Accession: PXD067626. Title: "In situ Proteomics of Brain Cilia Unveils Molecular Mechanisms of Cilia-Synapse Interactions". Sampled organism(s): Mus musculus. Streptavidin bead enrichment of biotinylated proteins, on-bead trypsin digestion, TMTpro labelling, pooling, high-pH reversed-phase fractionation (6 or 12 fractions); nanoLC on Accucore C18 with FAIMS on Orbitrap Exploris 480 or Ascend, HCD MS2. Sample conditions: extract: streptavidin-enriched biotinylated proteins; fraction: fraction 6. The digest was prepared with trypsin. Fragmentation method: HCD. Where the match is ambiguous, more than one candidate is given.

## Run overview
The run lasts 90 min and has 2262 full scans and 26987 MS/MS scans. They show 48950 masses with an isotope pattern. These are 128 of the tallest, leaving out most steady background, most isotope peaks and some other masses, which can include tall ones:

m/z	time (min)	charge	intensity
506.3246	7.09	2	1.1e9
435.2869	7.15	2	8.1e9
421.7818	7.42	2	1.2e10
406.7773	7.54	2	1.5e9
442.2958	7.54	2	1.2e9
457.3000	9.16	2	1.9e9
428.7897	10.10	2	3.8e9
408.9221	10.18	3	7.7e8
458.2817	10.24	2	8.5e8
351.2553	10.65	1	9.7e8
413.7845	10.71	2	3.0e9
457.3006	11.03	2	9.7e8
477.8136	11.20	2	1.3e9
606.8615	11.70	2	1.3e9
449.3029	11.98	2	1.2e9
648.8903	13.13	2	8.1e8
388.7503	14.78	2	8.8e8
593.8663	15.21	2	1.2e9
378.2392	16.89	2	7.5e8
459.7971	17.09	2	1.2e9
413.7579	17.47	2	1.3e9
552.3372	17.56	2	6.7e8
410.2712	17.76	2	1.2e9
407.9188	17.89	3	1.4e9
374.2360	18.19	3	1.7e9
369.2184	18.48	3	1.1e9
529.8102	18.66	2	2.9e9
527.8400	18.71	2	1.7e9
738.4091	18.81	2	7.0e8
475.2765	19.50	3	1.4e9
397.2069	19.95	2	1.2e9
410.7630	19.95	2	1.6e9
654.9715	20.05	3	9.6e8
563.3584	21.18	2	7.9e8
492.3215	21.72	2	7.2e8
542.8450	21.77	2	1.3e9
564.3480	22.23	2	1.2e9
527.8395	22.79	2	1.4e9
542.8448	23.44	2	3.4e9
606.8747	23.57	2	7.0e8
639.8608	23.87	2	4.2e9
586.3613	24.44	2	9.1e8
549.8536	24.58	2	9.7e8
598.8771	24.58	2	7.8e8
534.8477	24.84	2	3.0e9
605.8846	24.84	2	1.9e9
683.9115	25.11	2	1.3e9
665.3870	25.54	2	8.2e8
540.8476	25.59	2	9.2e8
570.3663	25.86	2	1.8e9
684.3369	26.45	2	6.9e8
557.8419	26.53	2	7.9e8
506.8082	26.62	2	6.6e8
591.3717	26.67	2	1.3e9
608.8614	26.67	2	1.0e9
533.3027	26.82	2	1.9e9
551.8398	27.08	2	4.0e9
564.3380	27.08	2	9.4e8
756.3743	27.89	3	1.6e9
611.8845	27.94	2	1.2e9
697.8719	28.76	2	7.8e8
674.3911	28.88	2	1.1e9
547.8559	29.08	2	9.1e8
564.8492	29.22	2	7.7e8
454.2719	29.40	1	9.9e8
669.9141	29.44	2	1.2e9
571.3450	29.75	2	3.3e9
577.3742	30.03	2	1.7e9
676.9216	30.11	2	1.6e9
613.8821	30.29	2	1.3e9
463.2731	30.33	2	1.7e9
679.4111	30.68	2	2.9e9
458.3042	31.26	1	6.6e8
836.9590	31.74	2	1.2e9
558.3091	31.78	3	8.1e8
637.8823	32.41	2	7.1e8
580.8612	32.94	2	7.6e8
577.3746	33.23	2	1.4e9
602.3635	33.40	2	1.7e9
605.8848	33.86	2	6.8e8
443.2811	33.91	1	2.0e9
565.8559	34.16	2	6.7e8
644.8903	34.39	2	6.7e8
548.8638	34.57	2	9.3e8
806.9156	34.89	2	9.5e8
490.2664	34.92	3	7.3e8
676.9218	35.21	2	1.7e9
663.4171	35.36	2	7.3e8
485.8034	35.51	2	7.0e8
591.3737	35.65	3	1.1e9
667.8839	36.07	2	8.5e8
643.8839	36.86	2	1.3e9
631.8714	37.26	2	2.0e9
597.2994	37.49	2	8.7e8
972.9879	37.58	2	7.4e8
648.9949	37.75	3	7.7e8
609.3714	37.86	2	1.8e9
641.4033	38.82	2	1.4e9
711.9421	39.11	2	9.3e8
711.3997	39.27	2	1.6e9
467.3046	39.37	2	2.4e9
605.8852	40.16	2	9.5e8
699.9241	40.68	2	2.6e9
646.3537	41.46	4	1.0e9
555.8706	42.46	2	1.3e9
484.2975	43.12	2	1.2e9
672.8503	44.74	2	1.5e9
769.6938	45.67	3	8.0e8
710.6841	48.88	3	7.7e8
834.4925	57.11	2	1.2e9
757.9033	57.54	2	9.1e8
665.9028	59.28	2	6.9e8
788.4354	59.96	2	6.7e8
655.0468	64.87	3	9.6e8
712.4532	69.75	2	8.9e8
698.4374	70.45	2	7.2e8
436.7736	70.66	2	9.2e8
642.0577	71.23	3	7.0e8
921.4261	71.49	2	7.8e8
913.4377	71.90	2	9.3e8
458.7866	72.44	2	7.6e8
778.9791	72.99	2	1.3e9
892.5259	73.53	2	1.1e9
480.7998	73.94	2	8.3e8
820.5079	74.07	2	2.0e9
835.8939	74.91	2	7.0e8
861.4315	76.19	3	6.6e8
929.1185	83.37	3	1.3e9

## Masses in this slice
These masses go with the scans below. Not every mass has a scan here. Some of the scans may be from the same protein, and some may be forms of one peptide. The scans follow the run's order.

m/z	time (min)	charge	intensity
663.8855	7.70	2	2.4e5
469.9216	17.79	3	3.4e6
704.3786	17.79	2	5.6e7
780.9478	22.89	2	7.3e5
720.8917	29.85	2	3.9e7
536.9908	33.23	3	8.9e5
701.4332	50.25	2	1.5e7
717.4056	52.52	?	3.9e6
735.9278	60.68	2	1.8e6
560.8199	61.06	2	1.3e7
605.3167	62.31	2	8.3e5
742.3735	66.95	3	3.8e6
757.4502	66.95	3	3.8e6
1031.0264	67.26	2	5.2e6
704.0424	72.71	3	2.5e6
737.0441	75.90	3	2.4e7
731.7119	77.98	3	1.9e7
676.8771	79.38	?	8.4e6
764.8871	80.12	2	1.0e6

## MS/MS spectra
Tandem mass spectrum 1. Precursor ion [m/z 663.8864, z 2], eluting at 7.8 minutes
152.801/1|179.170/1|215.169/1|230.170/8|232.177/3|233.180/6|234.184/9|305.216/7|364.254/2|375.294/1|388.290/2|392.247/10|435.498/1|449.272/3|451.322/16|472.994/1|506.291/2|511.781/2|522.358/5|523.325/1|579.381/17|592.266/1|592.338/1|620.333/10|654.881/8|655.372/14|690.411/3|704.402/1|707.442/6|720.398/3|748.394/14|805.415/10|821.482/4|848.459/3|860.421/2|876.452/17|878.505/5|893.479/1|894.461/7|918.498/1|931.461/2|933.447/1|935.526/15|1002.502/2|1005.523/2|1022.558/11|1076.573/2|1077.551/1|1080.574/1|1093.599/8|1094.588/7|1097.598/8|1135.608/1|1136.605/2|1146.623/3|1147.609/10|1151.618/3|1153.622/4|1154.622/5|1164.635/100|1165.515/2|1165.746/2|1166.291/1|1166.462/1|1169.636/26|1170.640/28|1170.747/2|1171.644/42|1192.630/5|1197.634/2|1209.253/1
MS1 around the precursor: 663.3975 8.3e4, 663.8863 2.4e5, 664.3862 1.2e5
Possible peptides:
  (tmtpro)-SGGNQGAK(tmtpro): 0.99
Source protein: Diacylglycerol kinase zeta (Dgkz, Q80UP3)
Peak assignments:
- 579.381: y3
- 876.452: b7
- 451.322: y1
- 935.526: y7
- 748.394: b5
- 655.372: precursor-17^2
- 805.415: b6
- 620.333: b4
- 392.247: b1
- 654.881: precursor-18^2
- 305.216: tag ion
- 707.442: y4
- 878.505: y6
- 522.358: y2
- 821.482: y5
- 848.459: a7
- 690.411: y4-17
- 449.272: b2
- 720.398: a5
- 506.291: b3
- 364.254: a1
- 592.338: a4
- 918.498: y7-17

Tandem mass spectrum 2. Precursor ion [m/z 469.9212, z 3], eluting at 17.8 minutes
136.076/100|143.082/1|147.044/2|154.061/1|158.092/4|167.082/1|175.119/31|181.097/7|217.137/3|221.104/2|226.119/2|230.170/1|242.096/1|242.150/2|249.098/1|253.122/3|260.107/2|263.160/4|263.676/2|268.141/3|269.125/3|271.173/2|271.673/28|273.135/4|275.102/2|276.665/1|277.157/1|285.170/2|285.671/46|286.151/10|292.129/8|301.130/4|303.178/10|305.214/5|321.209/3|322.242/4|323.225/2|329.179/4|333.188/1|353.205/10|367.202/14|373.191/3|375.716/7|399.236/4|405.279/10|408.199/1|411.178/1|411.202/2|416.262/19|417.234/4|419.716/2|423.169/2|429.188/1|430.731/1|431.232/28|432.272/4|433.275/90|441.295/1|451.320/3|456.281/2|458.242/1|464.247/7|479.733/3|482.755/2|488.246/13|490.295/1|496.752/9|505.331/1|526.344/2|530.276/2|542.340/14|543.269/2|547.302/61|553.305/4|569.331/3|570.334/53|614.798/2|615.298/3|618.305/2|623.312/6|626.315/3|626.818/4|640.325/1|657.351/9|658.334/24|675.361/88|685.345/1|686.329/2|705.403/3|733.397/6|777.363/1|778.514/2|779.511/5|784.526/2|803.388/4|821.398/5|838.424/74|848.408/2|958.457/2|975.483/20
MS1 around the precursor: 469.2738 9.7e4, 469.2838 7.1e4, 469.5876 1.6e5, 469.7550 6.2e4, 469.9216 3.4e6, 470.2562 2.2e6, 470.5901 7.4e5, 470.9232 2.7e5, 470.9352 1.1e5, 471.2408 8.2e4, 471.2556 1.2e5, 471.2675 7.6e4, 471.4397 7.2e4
Possible peptides:
  (tmtpro)-QHYQMIQR: 0.99
Source protein: Diacylglycerol kinase zeta (Dgkz, Q80UP3)
Peak assignments:
- 136.076: immonium Y
- 433.275: b1
- 675.361: y5
- 838.424: y6
- 547.302: y4
- 570.334: b2
- 285.671: b2^2
- 175.119: y1
- 431.232: b4^2
- 658.334: y5-17
- 975.483: y7
- 416.262: y3
- 367.202: b3^2
- 542.340: a2
- 488.246: y7^2
- 303.178: y2
- 286.151: y2-17
- 405.279: a1
- 496.752: b5^2
- 292.129: internal YQ
- 464.247: precursor-17^3
- 733.397: b3
- 305.214: tag ion
- 821.398: y6-17
- 301.130: internal HY
- 158.092: y1-17
- 273.135: internal HY-28
- 553.305: b2-17
- 399.236: y3-17
- 373.191: internal QMI
- 479.733: y7-17^2
- 705.403: a3
- 423.169: internal YQM
- 419.716: y6^2
- 530.276: y4-17
- 285.170: y2-18
- 242.150: internal IQ
- 411.202: y6-17^2
- 260.107: internal QM
- 958.457: y7-17
- 276.665: b2-18^2
- 429.188: internal HYQ
- 277.157: b2-17^2

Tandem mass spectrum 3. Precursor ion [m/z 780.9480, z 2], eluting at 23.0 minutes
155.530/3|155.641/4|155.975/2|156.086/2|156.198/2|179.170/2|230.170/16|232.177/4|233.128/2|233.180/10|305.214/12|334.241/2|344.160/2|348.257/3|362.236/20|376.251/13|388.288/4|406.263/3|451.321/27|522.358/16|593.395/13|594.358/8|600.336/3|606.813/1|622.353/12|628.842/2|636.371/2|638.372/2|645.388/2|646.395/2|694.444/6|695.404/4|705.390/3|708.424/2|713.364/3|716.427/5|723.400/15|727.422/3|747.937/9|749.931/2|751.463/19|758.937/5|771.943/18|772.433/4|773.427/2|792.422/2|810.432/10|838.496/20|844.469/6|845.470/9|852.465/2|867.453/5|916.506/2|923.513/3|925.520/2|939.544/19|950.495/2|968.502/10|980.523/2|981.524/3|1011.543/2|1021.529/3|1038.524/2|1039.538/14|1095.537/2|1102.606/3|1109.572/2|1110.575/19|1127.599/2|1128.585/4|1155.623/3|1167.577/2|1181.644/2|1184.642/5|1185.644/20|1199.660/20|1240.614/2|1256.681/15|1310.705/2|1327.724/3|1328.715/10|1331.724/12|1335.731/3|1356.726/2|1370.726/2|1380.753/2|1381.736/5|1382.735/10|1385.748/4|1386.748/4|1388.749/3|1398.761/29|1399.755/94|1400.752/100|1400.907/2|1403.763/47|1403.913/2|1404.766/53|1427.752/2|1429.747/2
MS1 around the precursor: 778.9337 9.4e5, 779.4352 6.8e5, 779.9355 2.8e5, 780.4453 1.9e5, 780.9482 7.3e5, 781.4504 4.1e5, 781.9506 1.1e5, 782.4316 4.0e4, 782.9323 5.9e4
Possible peptides:
  (tmtpro)-GPYTSGTAAK(tmtpro): 0.99
Source protein: Afadin (Afdn, Q9QZQ1)
Peak assignments:
- 451.321: y1
- 362.236: b1
- 1199.660: y9
- 838.496: y6
- 1110.575: b9
- 939.544: y7
- 751.463: y5
- 771.943: precursor-18^2
- 522.358: y2
- 723.400: b4
- 1039.538: b8
- 593.395: y3
- 305.214: tag ion
- 622.353: b3
- 810.432: b5
- 968.502: b7
- 594.358: a3
- 694.444: y4
- 867.453: b6
- 695.404: a4
- 772.433: precursor-17^2
- 1102.606: y8
- 1021.529: b8-18
- 705.390: b4-18
- 600.336: y9^2
- 334.241: a1
- 792.422: b5-18
- 1011.543: a8
- 950.495: b7-18
- 1181.644: y9-18

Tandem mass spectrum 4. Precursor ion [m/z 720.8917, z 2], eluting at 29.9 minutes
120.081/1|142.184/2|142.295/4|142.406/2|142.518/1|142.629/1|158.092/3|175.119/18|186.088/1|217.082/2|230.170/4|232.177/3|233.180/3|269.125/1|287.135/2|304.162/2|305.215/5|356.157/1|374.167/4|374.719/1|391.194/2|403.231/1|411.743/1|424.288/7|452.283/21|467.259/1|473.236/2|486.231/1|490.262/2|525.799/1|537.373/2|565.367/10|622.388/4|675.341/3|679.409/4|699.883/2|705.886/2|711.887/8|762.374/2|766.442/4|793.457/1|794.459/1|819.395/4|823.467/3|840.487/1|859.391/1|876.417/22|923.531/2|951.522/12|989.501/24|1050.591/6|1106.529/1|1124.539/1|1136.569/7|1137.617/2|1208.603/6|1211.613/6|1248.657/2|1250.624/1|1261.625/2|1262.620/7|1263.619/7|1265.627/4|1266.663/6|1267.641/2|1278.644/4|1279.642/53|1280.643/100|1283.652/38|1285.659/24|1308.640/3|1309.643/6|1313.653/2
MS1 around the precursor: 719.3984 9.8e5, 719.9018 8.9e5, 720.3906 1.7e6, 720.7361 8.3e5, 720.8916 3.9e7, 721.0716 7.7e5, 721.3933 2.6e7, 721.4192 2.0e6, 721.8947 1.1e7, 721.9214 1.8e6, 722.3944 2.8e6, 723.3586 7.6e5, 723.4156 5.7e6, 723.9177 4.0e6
Possible peptides:
  (tmtpro)-FIGGSGQVSER: 0.99
Source protein: Amine oxidase [flavin-containing] B (Maob, Q8BW75)
Peak assignments:
- 989.501: y10
- 876.417: y9
- 452.283: b1
- 175.119: y1
- 951.522: b7
- 565.367: b2
- 711.887: precursor-18^2
- 424.288: a1
- 1266.663: b10
- 1050.591: b8
- 305.215: tag ion
- 819.395: y8
- 766.442: b5
- 679.409: b4
- 374.167: y3-17
- 622.388: b3
- 158.092: y1-17
- 675.341: y6
- 823.467: b6
- 391.194: y3
- 1137.617: b9
- 762.374: y7
- 490.262: y4
- 923.531: a7
- 304.162: y2
- 473.236: y4-17
- 537.373: a2
- 287.135: y2-17
- 1248.657: b10-18
- 859.391: y9-17
- 120.081: immonium F

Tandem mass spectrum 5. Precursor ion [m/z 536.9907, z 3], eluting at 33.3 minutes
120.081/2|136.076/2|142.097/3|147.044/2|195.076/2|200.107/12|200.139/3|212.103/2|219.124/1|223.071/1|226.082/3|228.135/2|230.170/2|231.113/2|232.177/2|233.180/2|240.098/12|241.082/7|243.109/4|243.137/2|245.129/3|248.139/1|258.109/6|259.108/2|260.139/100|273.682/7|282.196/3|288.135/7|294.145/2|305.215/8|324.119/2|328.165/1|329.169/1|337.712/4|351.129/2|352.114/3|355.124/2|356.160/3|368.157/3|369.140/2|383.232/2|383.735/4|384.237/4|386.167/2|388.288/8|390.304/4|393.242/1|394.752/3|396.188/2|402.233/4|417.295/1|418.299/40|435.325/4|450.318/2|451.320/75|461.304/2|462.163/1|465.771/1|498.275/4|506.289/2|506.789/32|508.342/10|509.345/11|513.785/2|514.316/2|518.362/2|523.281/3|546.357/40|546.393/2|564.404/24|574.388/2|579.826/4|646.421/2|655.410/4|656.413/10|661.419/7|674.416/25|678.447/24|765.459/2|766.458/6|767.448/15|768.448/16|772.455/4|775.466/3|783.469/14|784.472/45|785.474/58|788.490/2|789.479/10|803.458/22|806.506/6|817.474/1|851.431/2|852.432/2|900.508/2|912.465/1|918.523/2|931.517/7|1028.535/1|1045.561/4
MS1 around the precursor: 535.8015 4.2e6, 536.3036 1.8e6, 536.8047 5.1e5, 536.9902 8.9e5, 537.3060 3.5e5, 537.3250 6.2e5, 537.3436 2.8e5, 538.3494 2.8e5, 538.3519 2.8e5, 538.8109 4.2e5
Possible peptides:
  (tmtpro)-LQQEQNLK(tmtpro): 0.99
Source protein: Coiled-coil domain-containing protein 177 (Ccdc177, Q3UHB8)
Peak assignments:
- 451.320: y1
- 546.357: b2
- 418.299: b1
- 674.416: b3
- 678.447: y3
- 564.404: y2
- 803.458: b4
- 789.479: y4-17
- 305.215: tag ion
- 661.419: y3-17
- 931.517: b5
- 806.506: y4
- 1045.561: b6
- 390.304: a1
- 775.466: a4
- 368.157: internal QQE-18
- 918.523: y5-17
- 646.421: a3
- 518.362: a2
- 546.393: y2-18
- 788.490: y4-18
- 386.167: internal QQE
- 1028.535: b6-17

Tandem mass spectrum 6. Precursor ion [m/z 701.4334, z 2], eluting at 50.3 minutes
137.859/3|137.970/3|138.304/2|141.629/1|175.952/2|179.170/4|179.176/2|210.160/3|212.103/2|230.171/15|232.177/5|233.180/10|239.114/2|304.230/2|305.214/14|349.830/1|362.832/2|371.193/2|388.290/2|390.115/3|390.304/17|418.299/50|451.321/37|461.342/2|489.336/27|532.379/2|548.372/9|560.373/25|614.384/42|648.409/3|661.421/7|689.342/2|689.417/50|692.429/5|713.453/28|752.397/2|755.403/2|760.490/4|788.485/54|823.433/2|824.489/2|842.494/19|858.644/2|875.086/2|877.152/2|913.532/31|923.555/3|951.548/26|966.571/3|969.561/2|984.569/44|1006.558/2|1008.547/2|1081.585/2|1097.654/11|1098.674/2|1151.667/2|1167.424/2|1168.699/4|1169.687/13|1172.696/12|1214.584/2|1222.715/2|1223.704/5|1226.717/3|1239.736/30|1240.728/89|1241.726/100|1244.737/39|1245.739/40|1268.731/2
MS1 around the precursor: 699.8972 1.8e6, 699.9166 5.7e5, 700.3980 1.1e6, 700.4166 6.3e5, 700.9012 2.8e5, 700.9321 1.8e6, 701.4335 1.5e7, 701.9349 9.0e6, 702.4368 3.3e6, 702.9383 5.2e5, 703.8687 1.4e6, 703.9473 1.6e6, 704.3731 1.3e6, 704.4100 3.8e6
Possible peptides:
  (tmtpro)-LAAEVYK(tmtpro): 0.99
Source protein: Afadin (Afdn, Q9QZQ1)
Peak assignments:
- 788.485: b5
- 418.299: b1
- 689.417: b4
- 984.569: y6
- 614.384: y2
- 451.321: y1
- 913.532: y5
- 713.453: y3
- 489.336: b2
- 951.548: b6
- 560.373: b3
- 842.494: y4
- 390.304: a1
- 305.214: tag ion
- 661.421: a4
- 692.429: precursor-18^2
- 760.490: a5
- 923.555: a6
- 532.379: a3
- 824.489: y4-18
- 461.342: a2
- 371.193: internal AAEV

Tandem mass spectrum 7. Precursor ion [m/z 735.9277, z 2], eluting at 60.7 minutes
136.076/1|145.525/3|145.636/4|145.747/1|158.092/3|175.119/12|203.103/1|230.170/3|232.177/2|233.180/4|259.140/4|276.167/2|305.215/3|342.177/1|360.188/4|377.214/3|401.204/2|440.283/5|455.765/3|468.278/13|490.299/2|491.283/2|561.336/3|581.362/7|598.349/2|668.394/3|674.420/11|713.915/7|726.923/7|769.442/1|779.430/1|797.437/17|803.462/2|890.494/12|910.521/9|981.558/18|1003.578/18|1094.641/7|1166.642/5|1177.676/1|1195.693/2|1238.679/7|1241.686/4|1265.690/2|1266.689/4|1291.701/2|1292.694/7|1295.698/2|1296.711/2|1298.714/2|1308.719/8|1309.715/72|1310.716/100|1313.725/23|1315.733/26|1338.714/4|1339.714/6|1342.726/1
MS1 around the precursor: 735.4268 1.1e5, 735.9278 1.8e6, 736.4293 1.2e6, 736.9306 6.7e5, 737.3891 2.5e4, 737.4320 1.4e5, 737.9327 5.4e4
Possible peptides:
  (tmtpro)-YISEIAITTR: 0.99
Source protein: Ubiquitin carboxyl-terminal hydrolase 9X (Usp9x, P70398)
Peak assignments:
- 981.558: b6
- 1003.578: y9
- 797.437: b4
- 468.278: b1
- 890.494: y8
- 175.119: y1
- 674.420: y6
- 910.521: b5
- 726.923: precursor-18^2
- 1094.641: b7
- 581.362: b2
- 440.283: a1
- 360.188: y3-17
- 259.140: y2-17
- 305.215: tag ion
- 377.214: y3
- 668.394: b3
- 158.092: y1-17
- 561.336: y5
- 803.462: y7
- 276.167: y2
- 1195.693: b8
- 401.204: internal SEIA
- 490.299: y4
- 779.430: b4-18
- 769.442: a4
- 136.076: immonium Y
- 1177.676: b8-18

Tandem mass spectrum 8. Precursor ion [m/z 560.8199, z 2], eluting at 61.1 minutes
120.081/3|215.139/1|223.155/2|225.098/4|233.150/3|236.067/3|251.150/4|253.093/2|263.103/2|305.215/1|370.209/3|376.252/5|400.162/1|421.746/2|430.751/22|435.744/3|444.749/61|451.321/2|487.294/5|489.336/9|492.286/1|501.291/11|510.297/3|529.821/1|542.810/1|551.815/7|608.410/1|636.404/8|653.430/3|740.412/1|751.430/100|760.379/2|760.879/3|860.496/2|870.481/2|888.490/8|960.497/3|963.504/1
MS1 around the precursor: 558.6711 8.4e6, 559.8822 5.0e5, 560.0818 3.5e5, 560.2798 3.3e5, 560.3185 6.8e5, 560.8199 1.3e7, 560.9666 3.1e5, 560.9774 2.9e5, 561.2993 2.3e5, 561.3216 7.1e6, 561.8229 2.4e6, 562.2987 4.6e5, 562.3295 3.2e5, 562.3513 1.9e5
Possible peptides:
  (tmtpro)-ALFDHLT: 0.99
Source protein: Lysophospholipase D GDPD1 (Gdpd1, Q9CRY7)
Peak assignments:
- 751.430: b4
- 444.749: b5^2
- 501.291: b6^2
- 489.336: b2
- 888.490: b5
- 636.404: b3
- 551.815: precursor-18^2
- 376.252: b1
- 225.098: internal DH-28
- 251.150: internal HL
- 435.744: b5-18^2
- 120.081: immonium F
- 370.209: y3
- 233.150: y2
- 860.496: a5
- 870.481: b5-18
- 223.155: internal HL-28
- 253.093: internal DH
- 263.103: internal FD
- 215.139: y2-18
- 400.162: internal FDH
- 608.410: a3
- 305.215: tag ion
- 492.286: b6-18^2

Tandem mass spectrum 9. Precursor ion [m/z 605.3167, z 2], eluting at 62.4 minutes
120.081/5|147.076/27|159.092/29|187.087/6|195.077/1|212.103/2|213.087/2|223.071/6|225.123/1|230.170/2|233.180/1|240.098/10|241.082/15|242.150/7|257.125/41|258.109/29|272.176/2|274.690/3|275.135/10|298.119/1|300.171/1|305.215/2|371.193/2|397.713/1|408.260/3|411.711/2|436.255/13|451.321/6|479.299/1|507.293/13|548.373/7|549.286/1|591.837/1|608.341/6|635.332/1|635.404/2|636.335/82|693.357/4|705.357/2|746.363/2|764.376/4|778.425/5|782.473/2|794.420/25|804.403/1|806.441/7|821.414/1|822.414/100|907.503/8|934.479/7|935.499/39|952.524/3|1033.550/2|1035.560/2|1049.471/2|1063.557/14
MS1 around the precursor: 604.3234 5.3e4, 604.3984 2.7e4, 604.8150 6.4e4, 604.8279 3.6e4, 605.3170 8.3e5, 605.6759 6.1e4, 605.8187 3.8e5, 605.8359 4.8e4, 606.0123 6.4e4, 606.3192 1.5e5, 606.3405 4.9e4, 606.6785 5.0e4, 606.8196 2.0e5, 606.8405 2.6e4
Possible peptides:
  (tmtpro)-MAEWIQQ: 0.99
Source protein: Ubiquitin carboxyl-terminal hydrolase 9X (Usp9x, P70398)
Peak assignments:
- 822.414: b4
- 636.335: b3
- 257.125: y2-18
- 935.499: b5
- 159.092: immonium W
- 258.109: y2-17
- 147.076: y1
- 794.420: a4
- 1063.557: b6
- 436.255: b1
- 507.293: b2
- 275.135: y2
- 907.503: a5
- 242.150: internal IQ
- 608.341: a3
- 408.260: a1
- 305.215: tag ion
- 272.176: internal WI-28
- 1035.560: a6
- 371.193: y3-17
- 479.299: a2
- 804.403: b4-18
- 300.171: internal WI

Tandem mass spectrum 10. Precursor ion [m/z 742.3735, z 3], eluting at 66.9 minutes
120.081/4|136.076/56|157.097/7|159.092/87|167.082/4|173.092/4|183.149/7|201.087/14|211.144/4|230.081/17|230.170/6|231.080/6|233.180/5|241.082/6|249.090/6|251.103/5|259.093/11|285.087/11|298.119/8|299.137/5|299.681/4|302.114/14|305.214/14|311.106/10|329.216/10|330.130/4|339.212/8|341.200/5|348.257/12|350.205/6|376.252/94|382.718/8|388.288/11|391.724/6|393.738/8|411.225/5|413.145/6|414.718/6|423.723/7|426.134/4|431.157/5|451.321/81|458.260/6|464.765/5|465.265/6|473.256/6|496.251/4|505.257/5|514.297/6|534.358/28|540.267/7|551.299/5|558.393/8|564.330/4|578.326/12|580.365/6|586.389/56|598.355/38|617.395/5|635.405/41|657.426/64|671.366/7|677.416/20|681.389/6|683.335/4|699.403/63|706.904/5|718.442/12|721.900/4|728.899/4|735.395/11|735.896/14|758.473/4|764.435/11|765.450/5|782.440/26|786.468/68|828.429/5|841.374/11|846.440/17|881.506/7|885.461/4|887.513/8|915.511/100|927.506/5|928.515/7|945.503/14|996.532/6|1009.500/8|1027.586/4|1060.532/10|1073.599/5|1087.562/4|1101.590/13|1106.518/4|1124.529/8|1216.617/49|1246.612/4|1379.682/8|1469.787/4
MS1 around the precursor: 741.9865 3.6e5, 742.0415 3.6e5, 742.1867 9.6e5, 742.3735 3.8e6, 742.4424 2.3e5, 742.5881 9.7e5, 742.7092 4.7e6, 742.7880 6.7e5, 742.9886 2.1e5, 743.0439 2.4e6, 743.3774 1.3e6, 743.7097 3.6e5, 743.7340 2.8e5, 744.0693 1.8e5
Possible peptides:
  (tmtpro)-APLAEEWDYM(ox)TM(ox)K(tmtpro): 0.99
Source protein: Amine oxidase [flavin-containing] B (Maob, Q8BW75)
Peak assignments:
- 915.511: b6
- 376.252: b1
- 159.092: immonium W
- 451.321: y1
- 786.468: b5
- 657.426: b4
- 699.403: y3
- 136.076: immonium Y
- 586.389: b3
- 1216.617: b8
- 635.405: y3-64
- 598.355: y2
- 534.358: y2-64
- 782.440: y4-64
- 846.440: y4
- 945.503: y5-64
- 302.114: internal WD
- 201.087: internal AE
- 305.214: tag ion
- 1101.590: b7
- 348.257: a1
- 259.093: internal EE
- 1060.532: y6-64
- 311.106: internal YM(ox)
- 1379.682: b9
- 1009.500: y5
- 558.393: a3
- 1124.529: y6
- 887.513: a6
- 183.149: internal PL-28
- 423.723: y4^2
- 540.267: internal PLAEE
- 391.724: y4-64^2
- 473.256: y5-64^2
- 249.090: internal M(ox)T
- 681.389: y3-18
- 414.718: y4-18^2
- 241.082: internal EE-18
- 413.145: internal EWD-18
- 231.080: internal M(ox)T-18
- 350.205: y3^2
- 505.257: y5^2
- 828.429: y4-18
- 431.157: internal EWD
- 1073.599: a7
- 411.225: internal PLAE
- 341.200: y3-18^2
- 496.251: y5-18^2
- 211.144: internal PL
- 330.130: internal AEE
- 1246.612: y7-64
- 173.092: internal AE-28
- 426.134: internal DYM(ox)
- 1106.518: y6-18
- 758.473: a5
- 299.681: y2^2

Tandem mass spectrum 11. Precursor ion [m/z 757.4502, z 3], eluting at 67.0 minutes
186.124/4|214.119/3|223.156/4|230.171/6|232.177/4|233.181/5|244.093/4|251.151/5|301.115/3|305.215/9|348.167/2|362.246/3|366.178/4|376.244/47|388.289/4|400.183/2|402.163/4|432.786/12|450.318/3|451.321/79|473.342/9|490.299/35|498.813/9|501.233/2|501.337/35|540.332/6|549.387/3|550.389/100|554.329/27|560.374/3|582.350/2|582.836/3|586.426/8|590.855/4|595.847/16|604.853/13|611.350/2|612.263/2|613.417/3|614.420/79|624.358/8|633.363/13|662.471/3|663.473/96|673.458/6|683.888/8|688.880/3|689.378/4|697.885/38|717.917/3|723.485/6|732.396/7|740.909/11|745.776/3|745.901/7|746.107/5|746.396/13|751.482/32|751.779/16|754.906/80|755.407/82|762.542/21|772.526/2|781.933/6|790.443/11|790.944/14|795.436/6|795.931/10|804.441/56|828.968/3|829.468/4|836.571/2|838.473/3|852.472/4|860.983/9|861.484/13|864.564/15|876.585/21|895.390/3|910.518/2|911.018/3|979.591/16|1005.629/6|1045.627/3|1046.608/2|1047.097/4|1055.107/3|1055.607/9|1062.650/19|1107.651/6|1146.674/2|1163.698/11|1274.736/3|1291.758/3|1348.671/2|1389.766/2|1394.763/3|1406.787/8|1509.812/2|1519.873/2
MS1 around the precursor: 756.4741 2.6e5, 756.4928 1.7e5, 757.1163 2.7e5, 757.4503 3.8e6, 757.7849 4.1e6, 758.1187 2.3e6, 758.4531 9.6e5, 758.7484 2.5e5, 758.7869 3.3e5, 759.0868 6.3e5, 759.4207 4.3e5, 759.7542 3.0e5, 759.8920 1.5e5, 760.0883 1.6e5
Possible peptides:
  (tmtpro)-PVIHIDQTGENVIVK(tmtpro): 0.99
Source protein: Amine oxidase [flavin-containing] B (Maob, Q8BW75)
Peak assignments:
- 550.389: y2
- 663.473: y3
- 755.407: b11^2 isotope
- 754.906: b11^2
- 451.321: y1
- 614.420: b3
- 804.441: b12^2
- 376.244: b4^2
- 697.885: b10^2
- 490.299: b6^2
- 501.337: b2
- 751.482: b4
- 554.329: b7^2
- 762.542: y4
- 876.585: y5
- 1062.650: y7
- 979.591: b6
- 595.847: b8-18^2
- 751.779: precursor-17^3
- 864.564: b5
- 604.853: b8^2
- 633.363: b9^2
- 746.396: b11-17^2
- 861.484: b13^2 isotope
- 432.786: b5^2
- 1163.698: y8
- 795.931: b12-17^2
- 860.983: b13^2
- 305.215: tag ion
- 473.342: a2
- 586.426: a3
- 1406.787: y10
- 624.358: b9-18^2
- 745.901: b11-18^2
- 723.485: a4
- 1107.651: b7
- 795.436: b12-18^2
- 1005.629: y6
- 251.151: internal IH
- 186.124: internal NV-28
- 852.472: b13-17^2
- 366.178: internal HID
- 829.468: y12^2 isotope
- 244.093: internal DQ
- 223.156: internal IH-28
- 689.378: b10-17^2
- 402.163: internal DQTG
- 1291.758: y9
- 911.018: b14^2 isotope
- 214.119: internal NV
- 1274.736: y9-17
- 301.115: internal GEN
- 1394.763: b10
- 1045.627: y7-17
- 828.968: y12^2
- 688.880: b10-18^2
- 1146.674: y8-17
- 1389.766: y10-17
- 836.571: a5
- 400.183: internal GENV
- 1519.873: y11
- 582.350: y8^2
- 910.518: b14^2

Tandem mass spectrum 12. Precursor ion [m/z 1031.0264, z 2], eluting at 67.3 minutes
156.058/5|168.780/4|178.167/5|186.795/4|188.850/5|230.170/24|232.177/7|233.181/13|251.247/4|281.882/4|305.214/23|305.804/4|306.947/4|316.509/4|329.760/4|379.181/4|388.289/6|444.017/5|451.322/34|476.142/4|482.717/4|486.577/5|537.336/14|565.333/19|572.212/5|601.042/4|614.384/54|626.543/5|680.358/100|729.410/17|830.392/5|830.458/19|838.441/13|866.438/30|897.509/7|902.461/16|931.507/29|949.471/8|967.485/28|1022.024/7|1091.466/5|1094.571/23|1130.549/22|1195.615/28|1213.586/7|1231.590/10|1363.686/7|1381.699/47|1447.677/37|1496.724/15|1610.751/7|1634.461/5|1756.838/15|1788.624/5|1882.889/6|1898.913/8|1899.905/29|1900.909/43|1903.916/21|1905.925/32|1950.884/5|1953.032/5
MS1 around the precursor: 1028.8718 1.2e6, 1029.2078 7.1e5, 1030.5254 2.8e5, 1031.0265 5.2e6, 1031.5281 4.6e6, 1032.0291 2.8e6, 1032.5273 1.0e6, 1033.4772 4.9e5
Possible peptides:
  (tmtpro)-PYDWTYTTDYK(tmtpro): 0.99
Source protein: TIP41-like protein (Tiprl, Q8BH58)
Peak assignments:
- 680.358: b3
- 614.384: y2
- 1381.699: y8
- 1447.677: b9
- 451.322: y1
- 866.438: b4
- 931.507: y5
- 967.485: b5
- 1195.615: y7
- 305.214: tag ion
- 1094.571: y6
- 1130.549: b6
- 830.458: y4
- 565.333: b2
- 729.410: y3
- 1496.724: y9
- 537.336: a2
- 838.441: a4
- 1231.590: b7
- 949.471: b5-18
- 1363.686: y8-18
- 1213.586: b7-18
- 1022.024: precursor-18^2
- 830.392: y10^2

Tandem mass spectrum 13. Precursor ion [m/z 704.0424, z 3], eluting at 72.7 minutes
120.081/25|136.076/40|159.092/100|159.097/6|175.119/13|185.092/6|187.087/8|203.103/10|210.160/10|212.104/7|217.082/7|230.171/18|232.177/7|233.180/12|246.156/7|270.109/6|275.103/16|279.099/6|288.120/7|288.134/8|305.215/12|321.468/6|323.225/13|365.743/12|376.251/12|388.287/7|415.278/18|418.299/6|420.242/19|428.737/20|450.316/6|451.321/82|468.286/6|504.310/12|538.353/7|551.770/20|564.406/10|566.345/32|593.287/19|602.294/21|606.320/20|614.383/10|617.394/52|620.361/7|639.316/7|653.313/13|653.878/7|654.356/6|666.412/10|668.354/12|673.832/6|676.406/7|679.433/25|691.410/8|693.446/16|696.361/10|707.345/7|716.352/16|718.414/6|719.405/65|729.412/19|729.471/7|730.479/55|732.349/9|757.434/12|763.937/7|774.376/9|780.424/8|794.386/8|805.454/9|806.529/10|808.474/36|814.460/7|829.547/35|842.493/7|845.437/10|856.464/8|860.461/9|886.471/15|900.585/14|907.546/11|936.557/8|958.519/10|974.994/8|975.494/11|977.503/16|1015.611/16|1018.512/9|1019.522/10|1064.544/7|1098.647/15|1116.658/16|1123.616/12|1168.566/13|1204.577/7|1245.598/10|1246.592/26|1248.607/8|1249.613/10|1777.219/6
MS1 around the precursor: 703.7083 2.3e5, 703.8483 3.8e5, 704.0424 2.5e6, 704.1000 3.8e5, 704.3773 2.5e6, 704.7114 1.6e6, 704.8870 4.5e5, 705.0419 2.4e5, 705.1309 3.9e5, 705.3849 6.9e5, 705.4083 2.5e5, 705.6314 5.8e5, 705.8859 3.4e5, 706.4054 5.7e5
Possible peptides:
  (tmtpro)-DWLHMDTVELDK(tmtpro): 0.99
Source protein: RNA polymerase II-associated protein 1 (Rpap1, Q80TE0)
Peak assignments:
- 159.092: immonium W
- 451.321: y1
- 719.405: b3
- 808.474: y4
- 566.345: y2
- 679.433: y3
- 602.294: b7^2
- 551.770: b6^2
- 428.737: b4^2
- 606.320: b2
- 593.287: b7-18^2
- 420.242: b1
- 716.352: b9^2
- 305.215: tag ion
- 1123.616: y7
- 907.546: y5
- 696.361: y9^2
- 691.410: a3
- 856.464: b4
- 707.345: b9-18^2

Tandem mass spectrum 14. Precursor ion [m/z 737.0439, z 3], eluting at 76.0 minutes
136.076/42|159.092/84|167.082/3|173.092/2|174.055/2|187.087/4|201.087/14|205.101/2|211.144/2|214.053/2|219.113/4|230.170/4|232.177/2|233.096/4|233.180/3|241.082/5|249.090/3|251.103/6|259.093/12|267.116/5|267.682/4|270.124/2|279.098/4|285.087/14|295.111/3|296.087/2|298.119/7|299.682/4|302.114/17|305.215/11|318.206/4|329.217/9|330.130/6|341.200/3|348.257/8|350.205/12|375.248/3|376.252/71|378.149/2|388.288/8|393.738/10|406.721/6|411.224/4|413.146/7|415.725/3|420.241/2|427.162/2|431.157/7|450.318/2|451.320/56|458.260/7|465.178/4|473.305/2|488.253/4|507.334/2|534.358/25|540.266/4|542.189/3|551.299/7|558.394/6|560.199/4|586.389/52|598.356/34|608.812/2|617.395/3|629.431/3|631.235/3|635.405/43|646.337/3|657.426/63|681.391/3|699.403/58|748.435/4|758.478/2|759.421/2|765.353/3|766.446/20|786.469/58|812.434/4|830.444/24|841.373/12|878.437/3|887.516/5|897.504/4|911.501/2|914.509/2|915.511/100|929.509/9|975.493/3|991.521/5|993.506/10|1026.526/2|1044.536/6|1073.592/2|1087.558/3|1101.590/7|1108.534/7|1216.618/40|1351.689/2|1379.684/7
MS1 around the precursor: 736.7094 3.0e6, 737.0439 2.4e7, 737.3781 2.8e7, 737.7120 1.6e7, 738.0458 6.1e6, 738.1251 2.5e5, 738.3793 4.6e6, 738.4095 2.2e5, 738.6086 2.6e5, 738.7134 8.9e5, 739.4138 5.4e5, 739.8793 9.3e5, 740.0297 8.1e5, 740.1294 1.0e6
Compared with scan 10, the neutral mass is about 15.99 Da lighter. Recurring here: scan 10's b7, b8, b9, y1, y2, y2^2, y3 and y3^2. Shifted by that mass, divided by the ion's charge: scan 10's y4 to 830.444, y4^2 to 415.725, y5 to 993.506, y6 to 1108.534.
Possible peptides:
  (tmtpro)-APLAEEWDYMTM(ox)K(tmtpro): 0.99
Source protein: Amine oxidase [flavin-containing] B (Maob, Q8BW75)
Peak assignments:
- 915.511: b6
- 159.092: immonium W
- 376.252: b1
- 657.426: b4
- 786.469: b5
- 699.403: y3
- 451.320: y1
- 586.389: b3
- 635.405: y3-64
- 136.076: immonium Y
- 1216.618: b8
- 598.356: y2
- 534.358: y2-64
- 830.444: y4
- 766.446: y4-64
- 302.114: internal WD
- 201.087: internal AE
- 350.205: y3^2
- 259.093: internal EE
- 305.215: tag ion
- 993.506: y5
- 929.509: y5-64
- 348.257: a1
- 1108.534: y6
- 431.157: internal EWD
- 1101.590: b7
- 1379.684: b9
- 413.146: internal EWD-18
- 558.394: a3
- 1044.536: y6-64
- 251.103: internal DY-28
- 330.130: internal AEE
- 406.721: y4-18^2
- 887.516: a6
- 241.082: internal EE-18
- 267.116: internal YM-28
- 488.253: y5-18^2
- 540.266: internal PLAEE
- 411.224: internal PLAE
- 267.682: y2-64^2
- 279.098: internal DY
- 318.206: y3-64^2
- 233.096: internal MT
- 812.434: y4-18
- 560.199: internal EEWD
- 299.682: y2^2
- 465.178: internal WDY
- 897.504: b6-18
- 681.391: y3-18
- 415.725: y4^2
- 249.090: internal TM(ox)
- 341.200: y3-18^2
- 975.493: y5-18
- 295.111: internal YM
- 629.431: a4
- 758.478: a5
- 473.305: b2
- 1073.592: a7
- 173.092: internal AE-28
- 205.101: internal MT-28
- 1351.689: a9
- 211.144: internal PL

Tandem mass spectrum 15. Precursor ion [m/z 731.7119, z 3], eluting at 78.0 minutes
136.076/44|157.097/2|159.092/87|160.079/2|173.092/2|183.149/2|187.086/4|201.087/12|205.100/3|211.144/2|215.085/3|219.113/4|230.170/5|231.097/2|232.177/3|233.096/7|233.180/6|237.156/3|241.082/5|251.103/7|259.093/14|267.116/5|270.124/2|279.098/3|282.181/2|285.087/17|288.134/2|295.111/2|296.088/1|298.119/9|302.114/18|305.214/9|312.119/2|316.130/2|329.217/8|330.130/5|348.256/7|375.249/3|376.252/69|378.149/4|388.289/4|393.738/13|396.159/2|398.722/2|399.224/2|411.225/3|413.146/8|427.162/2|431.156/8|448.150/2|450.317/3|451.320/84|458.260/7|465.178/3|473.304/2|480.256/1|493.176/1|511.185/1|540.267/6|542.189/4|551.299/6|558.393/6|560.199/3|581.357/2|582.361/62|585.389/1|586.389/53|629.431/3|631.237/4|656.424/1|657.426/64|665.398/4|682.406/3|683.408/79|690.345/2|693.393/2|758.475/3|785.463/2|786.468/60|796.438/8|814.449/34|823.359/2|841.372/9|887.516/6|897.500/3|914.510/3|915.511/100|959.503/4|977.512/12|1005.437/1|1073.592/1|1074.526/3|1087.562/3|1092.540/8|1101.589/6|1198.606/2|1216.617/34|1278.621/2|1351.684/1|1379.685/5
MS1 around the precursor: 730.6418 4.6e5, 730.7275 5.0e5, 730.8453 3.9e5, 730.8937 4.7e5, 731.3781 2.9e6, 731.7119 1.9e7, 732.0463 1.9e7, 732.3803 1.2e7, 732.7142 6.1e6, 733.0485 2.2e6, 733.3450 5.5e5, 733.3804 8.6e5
Relative to scan 14, this peptide measures about 16.00 Da lighter. Recurring here: scan 14's b3, b4, b5, b6, b7, b8, b9 and y1. Moved by the same mass: scan 14's y2 to 582.361, y3 to 683.408, y4 to 814.449, y5 to 977.512, y6 to 1092.540.
Possible peptides:
  (tmtpro)-APLAEEWDYMTMK(tmtpro): 0.99
Source protein: Amine oxidase [flavin-containing] B (Maob, Q8BW75)
Peak assignments:
- 915.511: b6
- 159.092: immonium W
- 451.320: y1
- 683.408: y3
- 376.252: b1
- 657.426: b4
- 582.361: y2
- 786.468: b5
- 586.389: b3
- 136.076: immonium Y
- 1216.617: b8
- 814.449: y4
- 302.114: internal WD
- 259.093: internal EE
- 977.512: y5
- 201.087: internal AE
- 305.214: tag ion
- 298.119: internal EW-18
- 1092.540: y6
- 413.146: internal EWD-18
- 796.438: y4-18
- 431.156: internal EWD
- 251.103: internal DY-28
- 233.096: internal MT
- 348.256: a1
- 1101.589: b7
- 540.267: internal PLAEE
- 558.393: a3
- 887.516: a6
- 267.116: internal YM-28
- 330.130: internal AEE
- 241.082: internal EE-18
- 1379.685: b9
- 959.503: y5-18
- 665.398: y3-18
- 378.149: internal YMT-18
- 205.100: internal MT-28
- 758.475: a5
- 560.199: internal EEWD
- 629.431: a4
- 411.225: internal PLAE
- 465.178: internal WDY
- 1074.526: y6-18
- 279.098: internal DY
- 897.500: b6-18
- 215.085: internal MT-18
- 473.304: b2
- 295.111: internal YM
- 396.159: internal YMT
- 183.149: internal PL-28
- 282.181: internal PLA
- 312.119: internal AEE-18
- 211.144: internal PL
- 231.097: internal EE-28
- 288.134: internal EW-28
- 1278.621: y7
- 398.722: y4-18^2
- 173.092: internal AE-28
- 316.130: internal EW
- 1198.606: b8-18
- 1073.592: a7
- 511.185: internal DYMT
- 1351.684: a9
- 480.256: y5-18^2

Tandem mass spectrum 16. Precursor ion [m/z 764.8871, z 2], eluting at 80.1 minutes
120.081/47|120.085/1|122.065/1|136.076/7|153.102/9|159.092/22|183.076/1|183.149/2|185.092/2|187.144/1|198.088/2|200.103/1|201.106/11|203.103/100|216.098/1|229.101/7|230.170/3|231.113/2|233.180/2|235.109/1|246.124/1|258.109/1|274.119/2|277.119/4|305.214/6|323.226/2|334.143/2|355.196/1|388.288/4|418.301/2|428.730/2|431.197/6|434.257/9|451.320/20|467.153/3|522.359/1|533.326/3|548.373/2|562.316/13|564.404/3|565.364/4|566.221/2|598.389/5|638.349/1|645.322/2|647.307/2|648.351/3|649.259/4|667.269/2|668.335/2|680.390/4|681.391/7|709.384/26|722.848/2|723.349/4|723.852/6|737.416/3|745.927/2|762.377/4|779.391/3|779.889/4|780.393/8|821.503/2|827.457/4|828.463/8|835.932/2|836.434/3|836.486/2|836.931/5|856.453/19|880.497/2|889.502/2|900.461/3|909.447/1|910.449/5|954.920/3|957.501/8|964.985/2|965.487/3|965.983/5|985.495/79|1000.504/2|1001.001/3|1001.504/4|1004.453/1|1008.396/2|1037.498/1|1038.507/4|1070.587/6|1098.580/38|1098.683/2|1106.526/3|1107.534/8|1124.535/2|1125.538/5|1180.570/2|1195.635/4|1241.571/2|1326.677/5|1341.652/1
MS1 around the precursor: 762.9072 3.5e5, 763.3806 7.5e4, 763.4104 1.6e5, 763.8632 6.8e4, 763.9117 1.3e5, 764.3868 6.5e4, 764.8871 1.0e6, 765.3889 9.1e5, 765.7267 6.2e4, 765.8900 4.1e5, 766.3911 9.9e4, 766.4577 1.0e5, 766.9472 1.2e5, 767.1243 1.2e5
Possible peptides:
  (tmtpro)-EQFFEIPMPS: 0.99
Source protein: Lysophospholipase D GDPD1 (Gdpd1, Q9CRY7)
Peak assignments:
- 203.103: y2
- 985.495: b5
- 120.081: immonium F
- 1098.580: b6
- 709.384: b3
- 856.453: b4
- 562.316: b2
- 201.106: internal PM-28
- 434.257: b1
- 957.501: a5
- 828.463: a4
- 229.101: internal PM
- 681.391: a3
- 431.197: y4
- 305.214: tag ion
- 1070.587: a6
- 1326.677: b8
- 277.119: internal FE
- 1195.635: b7
- 334.143: y3
- 185.092: y2-18

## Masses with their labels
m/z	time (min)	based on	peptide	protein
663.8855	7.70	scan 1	(tmtpro)-SGGNQGAK(tmtpro)	Dgkz
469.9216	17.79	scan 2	(tmtpro)-QHYQMIQR	Dgkz
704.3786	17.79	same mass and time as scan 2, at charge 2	(tmtpro)-QHYQMIQR	Dgkz
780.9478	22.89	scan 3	(tmtpro)-GPYTSGTAAK(tmtpro)	Afdn
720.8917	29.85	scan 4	(tmtpro)-FIGGSGQVSER	Maob
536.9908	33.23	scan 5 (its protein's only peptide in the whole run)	(tmtpro)-LQQEQNLK(tmtpro)	Ccdc177 (rests on one peptide)
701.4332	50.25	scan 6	(tmtpro)-LAAEVYK(tmtpro)	Afdn
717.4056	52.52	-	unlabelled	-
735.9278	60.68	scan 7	(tmtpro)-YISEIAITTR	Usp9x
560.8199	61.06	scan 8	(tmtpro)-ALFDHLT	Gdpd1
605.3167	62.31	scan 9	(tmtpro)-MAEWIQQ	Usp9x
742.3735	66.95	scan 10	(tmtpro)-APLAEEWDYM(ox)TM(ox)K(tmtpro)	Maob
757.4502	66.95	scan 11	(tmtpro)-PVIHIDQTGENVIVK(tmtpro)	Maob
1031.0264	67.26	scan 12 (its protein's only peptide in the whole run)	(tmtpro)-PYDWTYTTDYK(tmtpro)	Tiprl (rests on one peptide)
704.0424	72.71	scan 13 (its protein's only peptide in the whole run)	(tmtpro)-DWLHMDTVELDK(tmtpro)	Rpap1 (rests on one peptide)
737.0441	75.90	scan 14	(tmtpro)-APLAEEWDYMTM(ox)K(tmtpro)	Maob
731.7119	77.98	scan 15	(tmtpro)-APLAEEWDYMTMK(tmtpro)	Maob
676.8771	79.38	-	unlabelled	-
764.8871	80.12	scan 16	(tmtpro)-EQFFEIPMPS	Gdpd1

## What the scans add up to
- Scans 1 and 2: 2 peptides of Diacylglycerol kinase zeta (Dgkz, Q80UP3). These scans cover residues 305-312 and 915-922 of its 929 residues.
- Scans 3 and 6: 2 peptides of Afadin (Afdn, Q9QZQ1). These scans cover residues 198-204 and 1187-1196 of its 1820 residues.
- Scans 4, 10, 11, 14 and 15: 3 peptides of Amine oxidase [flavin-containing] B (Maob, Q8BW75). These scans cover residues 137-149, 210-220 and 234-248 of its 520 residues.
- Scans 7 and 9: 2 peptides of Ubiquitin carboxyl-terminal hydrolase 9X (Usp9x, P70398). These scans cover residues 386-392 and 1968-1977 of its 2559 residues.
- Scans 8 and 16: 2 peptides of Lysophospholipase D GDPD1 (Gdpd1, Q9CRY7). These scans cover residues 224-233 and 263-269 of its 314 residues.